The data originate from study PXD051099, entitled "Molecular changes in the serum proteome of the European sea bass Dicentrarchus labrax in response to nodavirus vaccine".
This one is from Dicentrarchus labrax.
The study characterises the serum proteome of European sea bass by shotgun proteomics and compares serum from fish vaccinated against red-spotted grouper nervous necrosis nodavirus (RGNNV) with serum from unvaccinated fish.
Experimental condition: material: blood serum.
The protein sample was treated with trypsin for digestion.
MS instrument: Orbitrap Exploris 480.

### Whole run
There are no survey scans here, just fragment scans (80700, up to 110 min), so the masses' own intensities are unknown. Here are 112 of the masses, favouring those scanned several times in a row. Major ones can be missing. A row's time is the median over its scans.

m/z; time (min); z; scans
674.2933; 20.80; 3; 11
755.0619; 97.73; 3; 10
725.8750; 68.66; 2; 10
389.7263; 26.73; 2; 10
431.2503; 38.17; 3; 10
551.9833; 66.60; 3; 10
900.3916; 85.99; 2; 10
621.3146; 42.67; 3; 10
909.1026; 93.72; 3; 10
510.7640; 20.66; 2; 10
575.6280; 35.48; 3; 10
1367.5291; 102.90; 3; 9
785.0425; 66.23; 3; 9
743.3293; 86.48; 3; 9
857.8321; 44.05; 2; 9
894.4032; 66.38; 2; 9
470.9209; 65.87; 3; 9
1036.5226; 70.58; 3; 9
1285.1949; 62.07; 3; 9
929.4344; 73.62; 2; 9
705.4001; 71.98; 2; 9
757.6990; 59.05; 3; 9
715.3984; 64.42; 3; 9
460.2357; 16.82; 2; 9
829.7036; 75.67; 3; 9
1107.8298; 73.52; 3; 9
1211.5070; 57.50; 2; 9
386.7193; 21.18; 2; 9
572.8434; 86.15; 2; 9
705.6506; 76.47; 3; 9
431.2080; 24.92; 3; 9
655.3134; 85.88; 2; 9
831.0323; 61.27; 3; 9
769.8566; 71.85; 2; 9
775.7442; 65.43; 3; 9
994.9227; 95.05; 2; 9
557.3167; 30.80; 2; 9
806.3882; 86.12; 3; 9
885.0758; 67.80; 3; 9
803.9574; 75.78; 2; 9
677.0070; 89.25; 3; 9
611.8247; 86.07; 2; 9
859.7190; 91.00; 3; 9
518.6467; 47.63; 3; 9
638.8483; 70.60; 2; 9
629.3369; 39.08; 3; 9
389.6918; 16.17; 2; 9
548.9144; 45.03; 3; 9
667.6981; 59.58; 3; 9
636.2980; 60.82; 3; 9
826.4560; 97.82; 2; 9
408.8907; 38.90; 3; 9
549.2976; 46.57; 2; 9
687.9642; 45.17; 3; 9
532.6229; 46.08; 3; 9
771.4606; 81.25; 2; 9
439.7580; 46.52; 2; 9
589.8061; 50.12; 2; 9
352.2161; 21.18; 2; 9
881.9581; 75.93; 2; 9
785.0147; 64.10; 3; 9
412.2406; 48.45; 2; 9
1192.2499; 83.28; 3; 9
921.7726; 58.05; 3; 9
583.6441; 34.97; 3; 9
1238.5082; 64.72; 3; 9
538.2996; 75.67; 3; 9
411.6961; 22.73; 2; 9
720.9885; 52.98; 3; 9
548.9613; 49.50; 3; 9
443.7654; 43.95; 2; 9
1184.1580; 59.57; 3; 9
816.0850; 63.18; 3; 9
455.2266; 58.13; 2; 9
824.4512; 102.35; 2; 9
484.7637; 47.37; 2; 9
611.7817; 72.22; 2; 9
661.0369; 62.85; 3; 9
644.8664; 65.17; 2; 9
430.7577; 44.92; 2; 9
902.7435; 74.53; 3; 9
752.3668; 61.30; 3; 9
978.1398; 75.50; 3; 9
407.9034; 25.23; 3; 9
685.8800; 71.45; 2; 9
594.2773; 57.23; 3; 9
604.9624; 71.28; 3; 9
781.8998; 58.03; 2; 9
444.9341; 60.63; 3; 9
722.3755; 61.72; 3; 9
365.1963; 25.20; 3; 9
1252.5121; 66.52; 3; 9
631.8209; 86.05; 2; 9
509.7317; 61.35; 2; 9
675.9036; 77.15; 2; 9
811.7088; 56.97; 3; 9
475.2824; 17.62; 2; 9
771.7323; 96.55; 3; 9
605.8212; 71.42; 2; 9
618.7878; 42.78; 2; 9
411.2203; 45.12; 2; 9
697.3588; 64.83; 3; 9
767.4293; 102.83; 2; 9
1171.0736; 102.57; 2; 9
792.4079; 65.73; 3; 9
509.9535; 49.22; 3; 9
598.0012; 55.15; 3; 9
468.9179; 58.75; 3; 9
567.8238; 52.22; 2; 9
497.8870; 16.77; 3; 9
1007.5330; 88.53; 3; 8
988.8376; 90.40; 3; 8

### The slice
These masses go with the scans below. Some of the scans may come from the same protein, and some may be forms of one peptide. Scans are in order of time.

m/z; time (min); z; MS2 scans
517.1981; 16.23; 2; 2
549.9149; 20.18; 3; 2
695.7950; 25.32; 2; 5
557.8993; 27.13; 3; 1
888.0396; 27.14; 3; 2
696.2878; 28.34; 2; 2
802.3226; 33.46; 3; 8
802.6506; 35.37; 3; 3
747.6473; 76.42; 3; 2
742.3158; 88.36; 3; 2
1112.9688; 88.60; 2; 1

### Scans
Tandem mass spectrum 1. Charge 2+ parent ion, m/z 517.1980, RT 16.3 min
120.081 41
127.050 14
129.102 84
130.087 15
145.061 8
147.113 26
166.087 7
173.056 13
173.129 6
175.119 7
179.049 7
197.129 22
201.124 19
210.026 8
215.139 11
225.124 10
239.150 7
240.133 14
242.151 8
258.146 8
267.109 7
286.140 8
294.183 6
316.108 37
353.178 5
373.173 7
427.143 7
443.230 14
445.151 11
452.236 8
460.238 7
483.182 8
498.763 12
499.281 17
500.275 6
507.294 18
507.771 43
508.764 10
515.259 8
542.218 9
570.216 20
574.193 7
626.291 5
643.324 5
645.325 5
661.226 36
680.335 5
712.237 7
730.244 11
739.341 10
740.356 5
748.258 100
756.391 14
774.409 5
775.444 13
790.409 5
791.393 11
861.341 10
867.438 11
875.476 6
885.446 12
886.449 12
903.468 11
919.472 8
Top hit: GDISSEEHC[Carbamidomethyl] (confidence 99%)
Protein: Complement component C9 (A0A8C4F532)
Fragment assignments:
y(6) 748.258
y(2) 316.108
y(5) 661.226
b(2) 173.056
y(6)-H2O 730.244
y(3) 445.151
y(7) 861.341
a(3) 258.146
int. SEEH 483.182
a(2) 145.061
b(3) 286.140
y(4) 574.193
y(3)-H2O 427.143
y(1) 179.049
b(4) 373.173

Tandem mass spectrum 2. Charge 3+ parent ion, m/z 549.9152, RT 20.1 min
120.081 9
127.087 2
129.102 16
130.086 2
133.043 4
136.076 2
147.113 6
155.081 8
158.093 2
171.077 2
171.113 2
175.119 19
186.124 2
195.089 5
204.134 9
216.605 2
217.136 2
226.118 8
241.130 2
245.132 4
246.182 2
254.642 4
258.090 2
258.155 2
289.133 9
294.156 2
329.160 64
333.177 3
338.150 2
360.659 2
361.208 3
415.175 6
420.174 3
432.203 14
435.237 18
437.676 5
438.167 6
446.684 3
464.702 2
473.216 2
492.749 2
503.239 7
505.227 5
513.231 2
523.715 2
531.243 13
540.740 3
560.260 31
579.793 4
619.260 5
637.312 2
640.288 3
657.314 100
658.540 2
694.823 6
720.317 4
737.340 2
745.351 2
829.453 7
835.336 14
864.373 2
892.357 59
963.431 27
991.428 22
Top hit: TRSC[Carbamidomethyl]NTDGVPGAPC[Carbamidomethyl]R (confidence 99%)
Protein: Complement component C9 (A0A8C4F532)
Fragment assignments:
y(6) 657.314
y(6)++ 329.160
b(8) 892.357
y(5) 560.260
a(9) 963.431
b(9) 991.428
y(1) 175.119
b(7) 835.336
y(3) 432.203
int. PGA 226.118
int. PG 155.081
y(4) 503.239
y(3)-NH3 415.175
b(8)-NH3++ 438.167
b(8)-H2O++ 437.676
b(5) 619.260
imm(C(cam)) 133.043
b(6) 720.317
b(8)++ 446.684
y(6)-NH3 640.288
b(2) 258.155
int. PC[Carbamidomethyl] 258.090
b(6)++ 360.659
y(3)++ 216.605
b(2)-NH3 241.130
int. PG-CO 127.087
y(1)-NH3 158.093

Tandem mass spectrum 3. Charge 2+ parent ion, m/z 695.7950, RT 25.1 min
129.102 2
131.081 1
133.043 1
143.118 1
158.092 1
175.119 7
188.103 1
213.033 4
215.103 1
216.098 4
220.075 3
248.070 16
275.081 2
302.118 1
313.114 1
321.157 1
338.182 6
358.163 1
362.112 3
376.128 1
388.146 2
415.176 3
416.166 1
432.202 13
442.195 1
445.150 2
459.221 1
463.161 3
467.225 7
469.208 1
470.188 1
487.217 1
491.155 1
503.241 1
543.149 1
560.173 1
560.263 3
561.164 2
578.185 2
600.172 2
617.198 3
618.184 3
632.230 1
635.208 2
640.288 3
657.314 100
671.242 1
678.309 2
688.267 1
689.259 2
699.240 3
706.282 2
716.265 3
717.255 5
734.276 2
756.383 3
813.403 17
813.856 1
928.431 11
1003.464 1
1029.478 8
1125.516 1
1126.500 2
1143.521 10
Relative to scan 2, this peptide measures about 257.15 Da lighter. Recurring here: that scan's y(1), y(3), y(4), y(5) and y(6). Moved by the same mass: that scan's b(5) to 362.112 (b(3) here), b(6) to 463.161 (b(4) here), b(7) to 578.185 (b(5) here), b(8) to 635.208 (b(6) here), b(9) to 734.276 (b(7) here).
Top hit: SC[Carbamidomethyl]NTDGVPGAPC[Carbamidomethyl]R (confidence 99%)
Protein: Complement component C9 (A0A8C4F532)
Fragment assignments:
y(6) 657.314
y(8) 813.403
b(2) 248.070
y(3) 432.202
y(9) 928.431
y(11) 1143.521
y(10) 1029.478
y(1) 175.119
b(7)-NH3 717.255
int. NT 216.098
b(6)-NH3 618.184
y(3)-NH3 415.176
a(2) 220.075
y(7) 756.383
y(6)-NH3 640.288
b(4) 463.161
b(3) 362.112
b(7)-H2O 716.265
y(5) 560.263
b(6)-H2O 617.198
b(7) 734.276
y(11)-NH3 1126.500
a(7) 706.282
b(4)-H2O 445.150
int. NTDG 388.146
int. C[Carbamidomethyl]N 275.081
b(6) 635.208
b(5) 578.185
b(5)-NH3 561.164
y(4) 503.241
imm(C(cam)) 133.043
y(11)-H2O 1125.516
int. C[Carbamidomethyl]NT 376.128
y(1)-NH3 158.092
int. C[Carbamidomethyl]NTD 491.155
b(5)-H2O 560.173
int. NT-CO 188.103

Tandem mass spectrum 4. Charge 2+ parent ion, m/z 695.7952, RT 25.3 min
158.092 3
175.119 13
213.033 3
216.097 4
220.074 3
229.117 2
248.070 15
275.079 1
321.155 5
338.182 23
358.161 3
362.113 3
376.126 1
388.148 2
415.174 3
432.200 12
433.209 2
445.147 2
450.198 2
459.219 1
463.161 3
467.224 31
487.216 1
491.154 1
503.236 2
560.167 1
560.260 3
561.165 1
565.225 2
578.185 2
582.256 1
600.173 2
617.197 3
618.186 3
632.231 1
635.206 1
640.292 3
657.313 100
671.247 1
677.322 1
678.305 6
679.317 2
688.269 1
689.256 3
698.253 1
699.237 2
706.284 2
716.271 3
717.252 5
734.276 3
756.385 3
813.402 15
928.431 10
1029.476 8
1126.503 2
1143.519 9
Same precursor as scan 3 and at about the same time. Shared peaks include that scan's y(4), y(5), y(6), y(7), y(8), y(9), y(10) and y(11).
Top hit: SC[Carbamidomethyl]NTDGVPGAPC[Carbamidomethyl]R (confidence 99%)
Protein: Complement component C9 (A0A8C4F532)
Fragment assignments:
y(6) 657.313
b(2) 248.070
y(8) 813.402
y(1) 175.119
y(3) 432.200
y(9) 928.431
y(11) 1143.519
y(10) 1029.476
b(7)-NH3 717.252
int. NT 216.097
y(6)-NH3 640.292
b(4) 463.161
y(1)-NH3 158.092
b(6)-NH3 618.186
b(7)-H2O 716.271
y(7) 756.385
b(6)-H2O 617.197
y(5) 560.260
a(2) 220.074
y(3)-NH3 415.174
b(7) 734.276
b(3) 362.113
int. NTDG 388.148
a(7) 706.284
y(11)-NH3 1126.503
b(4)-H2O 445.147
b(5) 578.185
y(4) 503.236
int. C[Carbamidomethyl]NT 376.126
b(5)-NH3 561.165
b(6) 635.206
int. C[Carbamidomethyl]N 275.079
int. C[Carbamidomethyl]NTD 491.154

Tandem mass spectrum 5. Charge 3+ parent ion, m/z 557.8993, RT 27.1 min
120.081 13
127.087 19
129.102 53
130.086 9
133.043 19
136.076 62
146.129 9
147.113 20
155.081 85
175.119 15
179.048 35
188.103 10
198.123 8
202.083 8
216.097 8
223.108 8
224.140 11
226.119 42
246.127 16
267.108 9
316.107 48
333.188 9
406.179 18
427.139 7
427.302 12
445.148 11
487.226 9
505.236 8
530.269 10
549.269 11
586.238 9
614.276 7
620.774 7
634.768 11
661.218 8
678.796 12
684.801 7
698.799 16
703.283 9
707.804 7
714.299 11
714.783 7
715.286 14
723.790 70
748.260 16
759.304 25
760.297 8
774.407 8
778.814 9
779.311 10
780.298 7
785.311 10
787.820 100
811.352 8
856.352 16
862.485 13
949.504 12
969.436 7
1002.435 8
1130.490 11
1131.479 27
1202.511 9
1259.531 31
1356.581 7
Compared with scan 1, the neutral mass is about 638.29 Da heavier. Recurring here: scan 1's y(1), y(2), y(3), y(5) and y(6). Shifted by that mass: scan 1's b(2) to 811.352 (b(8) here).
Top hit: PGAPC[Carbamidomethyl]RGDISSEEHC[Carbamidomethyl] (confidence 99%)
Protein: Complement component C9 (A0A8C4F532)
Fragment assignments:
y(14)++ 787.820
b(2) 155.081
y(12)++ 723.790
y(2) 316.107
b(3) 226.119
y(1) 179.048
y(13)++ 759.304
imm(C(cam)) 133.043
a(2) 127.087
b(8)++ 406.179
y(6) 748.260
b(13)++ 678.796
y(3) 445.148
y(14)-NH3++ 779.311
y(14)-H2O++ 778.814
int. EH 267.108
y(10)-H2O++ 586.238
y(5) 661.218
a(3) 198.123
b(8) 811.352
y(12)-H2O++ 714.783
b(12)++ 614.276
b(13) 1356.581
y(3)-H2O 427.139

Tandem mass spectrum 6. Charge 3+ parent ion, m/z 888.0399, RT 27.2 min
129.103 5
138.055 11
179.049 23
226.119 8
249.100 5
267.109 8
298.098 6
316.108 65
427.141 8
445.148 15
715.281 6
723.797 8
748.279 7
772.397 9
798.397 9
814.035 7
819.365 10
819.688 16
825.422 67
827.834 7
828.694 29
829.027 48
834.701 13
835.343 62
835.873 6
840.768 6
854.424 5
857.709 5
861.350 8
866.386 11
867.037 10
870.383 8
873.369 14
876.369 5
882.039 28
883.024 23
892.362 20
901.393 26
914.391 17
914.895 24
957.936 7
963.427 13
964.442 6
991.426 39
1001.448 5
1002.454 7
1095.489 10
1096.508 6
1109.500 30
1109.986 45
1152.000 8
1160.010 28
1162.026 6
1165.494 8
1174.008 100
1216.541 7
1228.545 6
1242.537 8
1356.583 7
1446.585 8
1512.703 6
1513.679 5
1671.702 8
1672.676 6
Against scan 5, this peptide measures about 990.42 Da heavier. Recurring here: that scan's y(1), y(2), y(3) and y(12)++. Moved by the same mass, divided by the ion's charge: scan 5's b(3) to 1216.541 (b(12) here), b(8)++ to 901.393 (b(17)++ here), b(12)++ to 1109.500 (b(21)++ here), b(13)++ to 1174.008 (b(22)++ here).
Top hit: TRSC[Carbamidomethyl]NTDGVPGAPC[Carbamidomethyl]RGDISSEEHC[Carbamidomethyl] (confidence 90%)
Protein: Complement component C9 (A0A8C4F532)
Fragment assignments:
b(22)++ 1174.008
y(2) 316.108
b(7) 835.343
b(9) 991.426
b(21)++ 1109.500
precursor-H2O+++ 882.039
b(17)++ 901.393
y(17)++ M+1 914.895
y(1) 179.049
b(8) 892.362
y(17)++ 914.391
y(3) 445.148
y(12)++ 723.797
y(15) 1671.702
y(3)-H2O 427.141
int. EH 267.109
b(23)++ 1242.537
y(7) 861.350
y(12) 1446.585
int. PGA 226.119
b(22)-NH3++ 1165.494
b(18)++ 957.936
b(12) 1216.541
y(15)-NH3++ 827.834
y(2)-H2O 298.098
y(12)-NH3++ 715.281
int. EH-H2O 249.100
b(19)++ 1001.448

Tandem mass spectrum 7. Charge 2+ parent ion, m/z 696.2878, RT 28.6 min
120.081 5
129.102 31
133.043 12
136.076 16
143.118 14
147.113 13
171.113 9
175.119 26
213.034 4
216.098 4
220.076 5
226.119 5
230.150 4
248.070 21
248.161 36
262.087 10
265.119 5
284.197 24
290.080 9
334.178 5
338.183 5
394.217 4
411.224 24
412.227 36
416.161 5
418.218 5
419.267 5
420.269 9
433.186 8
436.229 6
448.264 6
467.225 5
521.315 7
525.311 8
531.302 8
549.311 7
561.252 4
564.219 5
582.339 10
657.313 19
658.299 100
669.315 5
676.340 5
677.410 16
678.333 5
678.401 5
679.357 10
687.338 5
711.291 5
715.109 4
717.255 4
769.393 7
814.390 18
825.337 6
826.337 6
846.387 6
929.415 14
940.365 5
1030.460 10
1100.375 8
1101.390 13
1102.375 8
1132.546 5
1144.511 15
Top hit: no reliable match

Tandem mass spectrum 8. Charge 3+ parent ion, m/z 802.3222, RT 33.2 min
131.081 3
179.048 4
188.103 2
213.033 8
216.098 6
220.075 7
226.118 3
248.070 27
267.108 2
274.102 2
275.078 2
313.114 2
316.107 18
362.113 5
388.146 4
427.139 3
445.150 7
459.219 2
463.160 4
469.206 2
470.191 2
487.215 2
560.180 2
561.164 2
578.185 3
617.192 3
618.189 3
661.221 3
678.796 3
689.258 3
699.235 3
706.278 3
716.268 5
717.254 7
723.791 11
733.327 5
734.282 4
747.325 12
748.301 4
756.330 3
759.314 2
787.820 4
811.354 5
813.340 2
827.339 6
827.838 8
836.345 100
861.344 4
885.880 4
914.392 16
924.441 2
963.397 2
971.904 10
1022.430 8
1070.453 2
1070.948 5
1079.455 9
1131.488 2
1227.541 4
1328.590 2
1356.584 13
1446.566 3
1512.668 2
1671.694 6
Relative to scan 6, this peptide measures about 257.15 Da lighter. The peaks in common include that scan's y(1), y(2), y(3), y(7), y(12), y(12)++, y(15) and y(17)++. Moved by the same mass: that scan's b(7) to 578.185 (b(5) here), b(9) to 734.282 (b(7) here).
Top hit: SC[Carbamidomethyl]NTDGVPGAPC[Carbamidomethyl]RGDISSEEHC[Carbamidomethyl] (confidence 99%)
Protein: Complement component C9 (A0A8C4F532)
Fragment assignments:
y(15)++ 836.345
b(2) 248.070
y(2) 316.107
y(17)++ 914.392
y(12)++ 723.791
y(18)++ 971.904
y(20)++ 1079.455
y(19)++ 1022.430
y(15)-NH3++ 827.838
b(7)-NH3 717.254
y(3) 445.150
a(2) 220.075
y(15) 1671.694
int. NT 216.098
y(15)-H2O++ 827.339
b(7)-H2O 716.268
b(3) 362.113
y(20)-NH3++ 1070.948
y(14)++ 787.820
y(7) 861.344
b(4) 463.160
y(1) 179.048
b(7) 734.282
y(16)++ 885.880
int. NTDG 388.146
y(12) 1446.566
b(5) 578.185
b(6)-NH3 618.189
b(6)-H2O 617.192
a(7) 706.278
y(3)-H2O 427.139
int. PGA 226.118
y(5) 661.221
y(13)++ 759.314
int. C[Carbamidomethyl]N 275.078
int. EH 267.108
y(20)-H2O++ 1070.453
b(5)-H2O 560.180
b(5)-NH3 561.164
int. NT-CO 188.103
int. TDG 274.102
y(18)-NH3++ 963.397

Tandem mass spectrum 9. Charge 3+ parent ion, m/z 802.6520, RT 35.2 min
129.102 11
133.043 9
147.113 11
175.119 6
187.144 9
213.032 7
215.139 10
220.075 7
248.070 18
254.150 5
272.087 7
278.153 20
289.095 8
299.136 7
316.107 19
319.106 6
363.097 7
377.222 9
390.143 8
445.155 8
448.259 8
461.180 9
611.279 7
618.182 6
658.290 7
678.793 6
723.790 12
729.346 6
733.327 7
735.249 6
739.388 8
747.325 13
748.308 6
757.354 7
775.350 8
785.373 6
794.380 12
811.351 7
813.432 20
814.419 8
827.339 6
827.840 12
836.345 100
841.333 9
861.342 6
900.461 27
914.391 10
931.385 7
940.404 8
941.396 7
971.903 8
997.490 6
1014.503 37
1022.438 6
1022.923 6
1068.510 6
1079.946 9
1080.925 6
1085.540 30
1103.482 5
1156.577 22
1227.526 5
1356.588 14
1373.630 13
Against scan 8, the neutral mass is about 0.99 Da heavier. Shared peaks include scan 8's y(2), y(3), y(7), y(12)++, y(15)++, y(17)++, y(18)++ and y(19)++. Moved by the same mass, divided by the ion's charge: that scan's b(3) to 363.097, y(20)++ to 1079.946.
Top hit: SC[Carbamidomethyl]N[Deamidated]TDGVPGAPC[Carbamidomethyl]RGDISSEEHC[Carbamidomethyl] (confidence 90%)
Protein: Complement component C9 (A0A8C4F532)
Fragment assignments:
y(15)++ 836.345
y(2) 316.107
b(2) 248.070
y(12)++ 723.790
y(15)-NH3++ 827.840
y(17)++ 914.391
y(20)++ 1079.946
imm(C(cam)) 133.043
y(3) 445.155
y(18)++ 971.903
b(3) 363.097
a(2) 220.075
b(6)-H2O 618.182
y(19)++ 1022.438
y(7) 861.342
y(15)-H2O++ 827.339
int. GVP 254.150

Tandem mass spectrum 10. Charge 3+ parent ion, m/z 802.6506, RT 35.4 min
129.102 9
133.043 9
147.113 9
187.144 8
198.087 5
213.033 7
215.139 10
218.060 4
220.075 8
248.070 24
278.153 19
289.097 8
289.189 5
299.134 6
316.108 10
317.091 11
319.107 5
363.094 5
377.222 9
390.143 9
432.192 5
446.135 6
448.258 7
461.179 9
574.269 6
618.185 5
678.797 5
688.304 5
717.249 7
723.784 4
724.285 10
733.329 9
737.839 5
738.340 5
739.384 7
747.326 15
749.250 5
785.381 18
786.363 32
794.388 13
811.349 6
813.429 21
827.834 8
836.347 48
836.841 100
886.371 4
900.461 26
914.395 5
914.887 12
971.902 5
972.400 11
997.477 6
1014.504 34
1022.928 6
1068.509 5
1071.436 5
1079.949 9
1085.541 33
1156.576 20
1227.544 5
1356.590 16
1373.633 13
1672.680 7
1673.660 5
Top hit: unassigned

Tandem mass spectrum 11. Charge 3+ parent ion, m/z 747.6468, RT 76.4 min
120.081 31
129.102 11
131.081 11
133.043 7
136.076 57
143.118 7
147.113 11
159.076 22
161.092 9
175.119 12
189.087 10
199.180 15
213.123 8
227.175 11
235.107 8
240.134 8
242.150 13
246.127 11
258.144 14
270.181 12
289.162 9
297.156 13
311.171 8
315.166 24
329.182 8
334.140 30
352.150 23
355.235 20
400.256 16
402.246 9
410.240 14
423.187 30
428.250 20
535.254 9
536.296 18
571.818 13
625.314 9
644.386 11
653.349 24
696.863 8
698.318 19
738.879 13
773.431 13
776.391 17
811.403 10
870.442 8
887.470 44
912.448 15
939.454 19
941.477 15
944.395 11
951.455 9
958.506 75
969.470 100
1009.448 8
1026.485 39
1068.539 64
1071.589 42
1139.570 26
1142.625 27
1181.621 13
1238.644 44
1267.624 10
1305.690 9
Top hit: C[Carbamidomethyl]IC[Carbamidomethyl]LC[Carbamidomethyl]SNLFEGM[Oxidation]AC[Carbamidomethyl]QSFK (confidence 60%)
Protein: Complement component C9 (A0A8C4F532), if the peptide is right
Fragment assignments:
imm(F) 120.081
y(1) 147.113
y(1)-H2O 129.102
y(8) 944.395
a(2) 246.127
a(1) 133.043
Probably co-isolated: ILQLSYSLNSEAR, 2+, precursor 747.40. Ions: y(1) 175.119, b(2) 227.175, b(3) 355.235, y(7) 776.391, y(8) 939.454, y(9) 1026.485, y(10) 1139.570, y(11) 1267.624

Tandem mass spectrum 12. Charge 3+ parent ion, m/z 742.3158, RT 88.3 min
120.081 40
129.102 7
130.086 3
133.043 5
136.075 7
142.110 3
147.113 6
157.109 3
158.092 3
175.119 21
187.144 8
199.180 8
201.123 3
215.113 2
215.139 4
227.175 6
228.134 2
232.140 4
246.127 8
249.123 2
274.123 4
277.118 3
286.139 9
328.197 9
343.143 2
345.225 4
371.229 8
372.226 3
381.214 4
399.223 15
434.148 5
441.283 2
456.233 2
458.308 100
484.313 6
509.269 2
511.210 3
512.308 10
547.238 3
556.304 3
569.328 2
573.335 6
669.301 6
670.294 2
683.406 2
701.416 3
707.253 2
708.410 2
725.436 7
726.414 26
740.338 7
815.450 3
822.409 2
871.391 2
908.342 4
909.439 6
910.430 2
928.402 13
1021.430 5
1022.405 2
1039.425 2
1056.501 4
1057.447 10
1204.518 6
Top hit: C[Carbamidomethyl]IC[Carbamidomethyl]LC[Carbamidomethyl]SNLFEGMAC[Carbamidomethyl]QSFK (confidence 99%)
Protein: Complement component C9 (A0A8C4F532)
Fragment assignments:
imm(F) 120.081
y(8) 928.402
y(9) 1057.447
a(2) 246.127
y(6) 740.338
y(1)-H2O 129.102
y(1) 147.113
y(10) 1204.518
y(5) 669.301
b(3) 434.148
a(1) 133.043
b(8) 1021.430
b(7) 908.342
b(2) 274.123
y(3) 381.214
b(4) 547.238
y(1)-NH3 130.086
y(7) 871.391
y(4) 509.269
y(9)-H2O 1039.425

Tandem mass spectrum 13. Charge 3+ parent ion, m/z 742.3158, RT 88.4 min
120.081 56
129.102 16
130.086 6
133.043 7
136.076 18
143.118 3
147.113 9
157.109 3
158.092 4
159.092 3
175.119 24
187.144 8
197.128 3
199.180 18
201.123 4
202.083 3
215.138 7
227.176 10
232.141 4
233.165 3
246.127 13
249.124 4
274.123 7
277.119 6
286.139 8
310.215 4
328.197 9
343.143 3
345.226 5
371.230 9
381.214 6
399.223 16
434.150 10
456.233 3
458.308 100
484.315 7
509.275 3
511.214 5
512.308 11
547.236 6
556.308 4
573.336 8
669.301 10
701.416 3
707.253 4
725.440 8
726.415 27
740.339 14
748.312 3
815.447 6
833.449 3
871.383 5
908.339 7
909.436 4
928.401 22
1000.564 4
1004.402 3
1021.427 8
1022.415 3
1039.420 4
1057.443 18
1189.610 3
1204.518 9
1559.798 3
The same precursor as scan 12 and at about the same time. Recurring here: that scan's y(3), y(4), y(5), y(6), y(7), y(8), y(9) and y(10).
Top hit: C[Carbamidomethyl]IC[Carbamidomethyl]LC[Carbamidomethyl]SNLFEGMAC[Carbamidomethyl]QSFK (confidence 99%)
Protein: Complement component C9 (A0A8C4F532)
Fragment assignments:
imm(F) 120.081
y(8) 928.401
y(9) 1057.443
y(1)-H2O 129.102
y(6) 740.339
a(2) 246.127
y(5) 669.301
b(3) 434.150
y(1) 147.113
y(10) 1204.518
b(8) 1021.427
b(2) 274.123
a(1) 133.043
b(7) 908.339
b(4) 547.236
y(3) 381.214
y(1)-NH3 130.086
y(7) 871.383
y(9)-H2O 1039.420
y(4) 509.275
b(8)-NH3 1004.402

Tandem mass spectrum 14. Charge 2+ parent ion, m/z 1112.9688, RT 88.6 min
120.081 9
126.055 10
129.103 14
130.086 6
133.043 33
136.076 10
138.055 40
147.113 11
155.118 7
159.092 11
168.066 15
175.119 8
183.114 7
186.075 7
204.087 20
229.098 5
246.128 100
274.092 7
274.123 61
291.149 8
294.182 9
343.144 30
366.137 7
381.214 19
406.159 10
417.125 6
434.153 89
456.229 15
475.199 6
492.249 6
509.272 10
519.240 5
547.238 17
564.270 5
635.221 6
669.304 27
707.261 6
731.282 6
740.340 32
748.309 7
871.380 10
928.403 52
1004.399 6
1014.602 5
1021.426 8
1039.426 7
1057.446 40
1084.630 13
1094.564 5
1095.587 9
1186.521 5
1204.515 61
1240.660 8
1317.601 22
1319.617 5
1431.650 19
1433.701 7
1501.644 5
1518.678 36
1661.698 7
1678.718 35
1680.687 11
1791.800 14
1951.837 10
The same neutral mass as scan 12, in a different charge state and at about the same time. Recurring here: scan 12's y(3), y(4), y(5), y(6), y(7), y(8), y(9) and y(10).
Top hit: C[Carbamidomethyl]IC[Carbamidomethyl]LC[Carbamidomethyl]SNLFEGMAC[Carbamidomethyl]QSFK (confidence 99%)
Protein: Complement component C9 (A0A8C4F532)
Fragment assignments:
a(2) 246.128
b(3) 434.153
b(2) 274.123
y(10) 1204.515
y(8) 928.403
y(9) 1057.446
y(13) 1518.678
y(14) 1678.718
a(1) 133.043
y(6) 740.340
y(5) 669.304
y(11) 1317.601
y(3) 381.214
y(12) 1431.650
b(4) 547.238
y(1)-H2O 129.103
y(15) 1791.800
y(1) 147.113
y(16) 1951.837
y(4) 509.272
a(3) 406.159
y(7) 871.380
y(2) 294.182
imm(F) 120.081
b(8) 1021.426
y(9)-H2O 1039.426
int. LC[Carbamidomethyl]SN 475.199
b(8)-NH3 1004.399
y(4)-NH3 492.249
b(5) 707.261
y(1)-NH3 130.086
a(4) 519.240
y(13)-NH3 1501.644

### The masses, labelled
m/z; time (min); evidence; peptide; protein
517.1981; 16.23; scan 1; GDISSEEHC[Carbamidomethyl]; Complement component C9 (A0A8C4F532)
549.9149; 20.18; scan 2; TRSC[Carbamidomethyl]NTDGVPGAPC[Carbamidomethyl]R; Complement component C9 (A0A8C4F532)
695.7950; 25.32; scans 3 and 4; SC[Carbamidomethyl]NTDGVPGAPC[Carbamidomethyl]R; Complement component C9 (A0A8C4F532)
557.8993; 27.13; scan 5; PGAPC[Carbamidomethyl]RGDISSEEHC[Carbamidomethyl]; Complement component C9 (A0A8C4F532)
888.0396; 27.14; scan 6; TRSC[Carbamidomethyl]NTDGVPGAPC[Carbamidomethyl]RGDISSEEHC[Carbamidomethyl]; Complement component C9 (A0A8C4F532)
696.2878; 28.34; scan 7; not assigned; -
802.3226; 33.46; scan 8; SC[Carbamidomethyl]NTDGVPGAPC[Carbamidomethyl]RGDISSEEHC[Carbamidomethyl]; Complement component C9 (A0A8C4F532)
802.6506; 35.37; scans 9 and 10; SC[Carbamidomethyl]N[Deamidated]TDGVPGAPC[Carbamidomethyl]RGDISSEEHC[Carbamidomethyl]; Complement component C9 (A0A8C4F532)
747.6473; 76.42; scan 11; C[Carbamidomethyl]IC[Carbamidomethyl]LC[Carbamidomethyl]SNLFEGM[Oxidation]AC[Carbamidomethyl]QSFK (uncertain); Complement component C9 (A0A8C4F532), if the peptide is right
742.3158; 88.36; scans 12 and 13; C[Carbamidomethyl]IC[Carbamidomethyl]LC[Carbamidomethyl]SNLFEGMAC[Carbamidomethyl]QSFK; Complement component C9 (A0A8C4F532)
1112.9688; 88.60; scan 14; C[Carbamidomethyl]IC[Carbamidomethyl]LC[Carbamidomethyl]SNLFEGMAC[Carbamidomethyl]QSFK; Complement component C9 (A0A8C4F532)

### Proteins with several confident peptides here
- Scans 1, 2, 3, 4, 5, 6, 8, 9, 12, 13 and 14: 7 peptides of Complement component C9 (A0A8C4F532). These scans cover residues 578-595 and 631-654 of its 654 residues. Scan 11 may belong here too.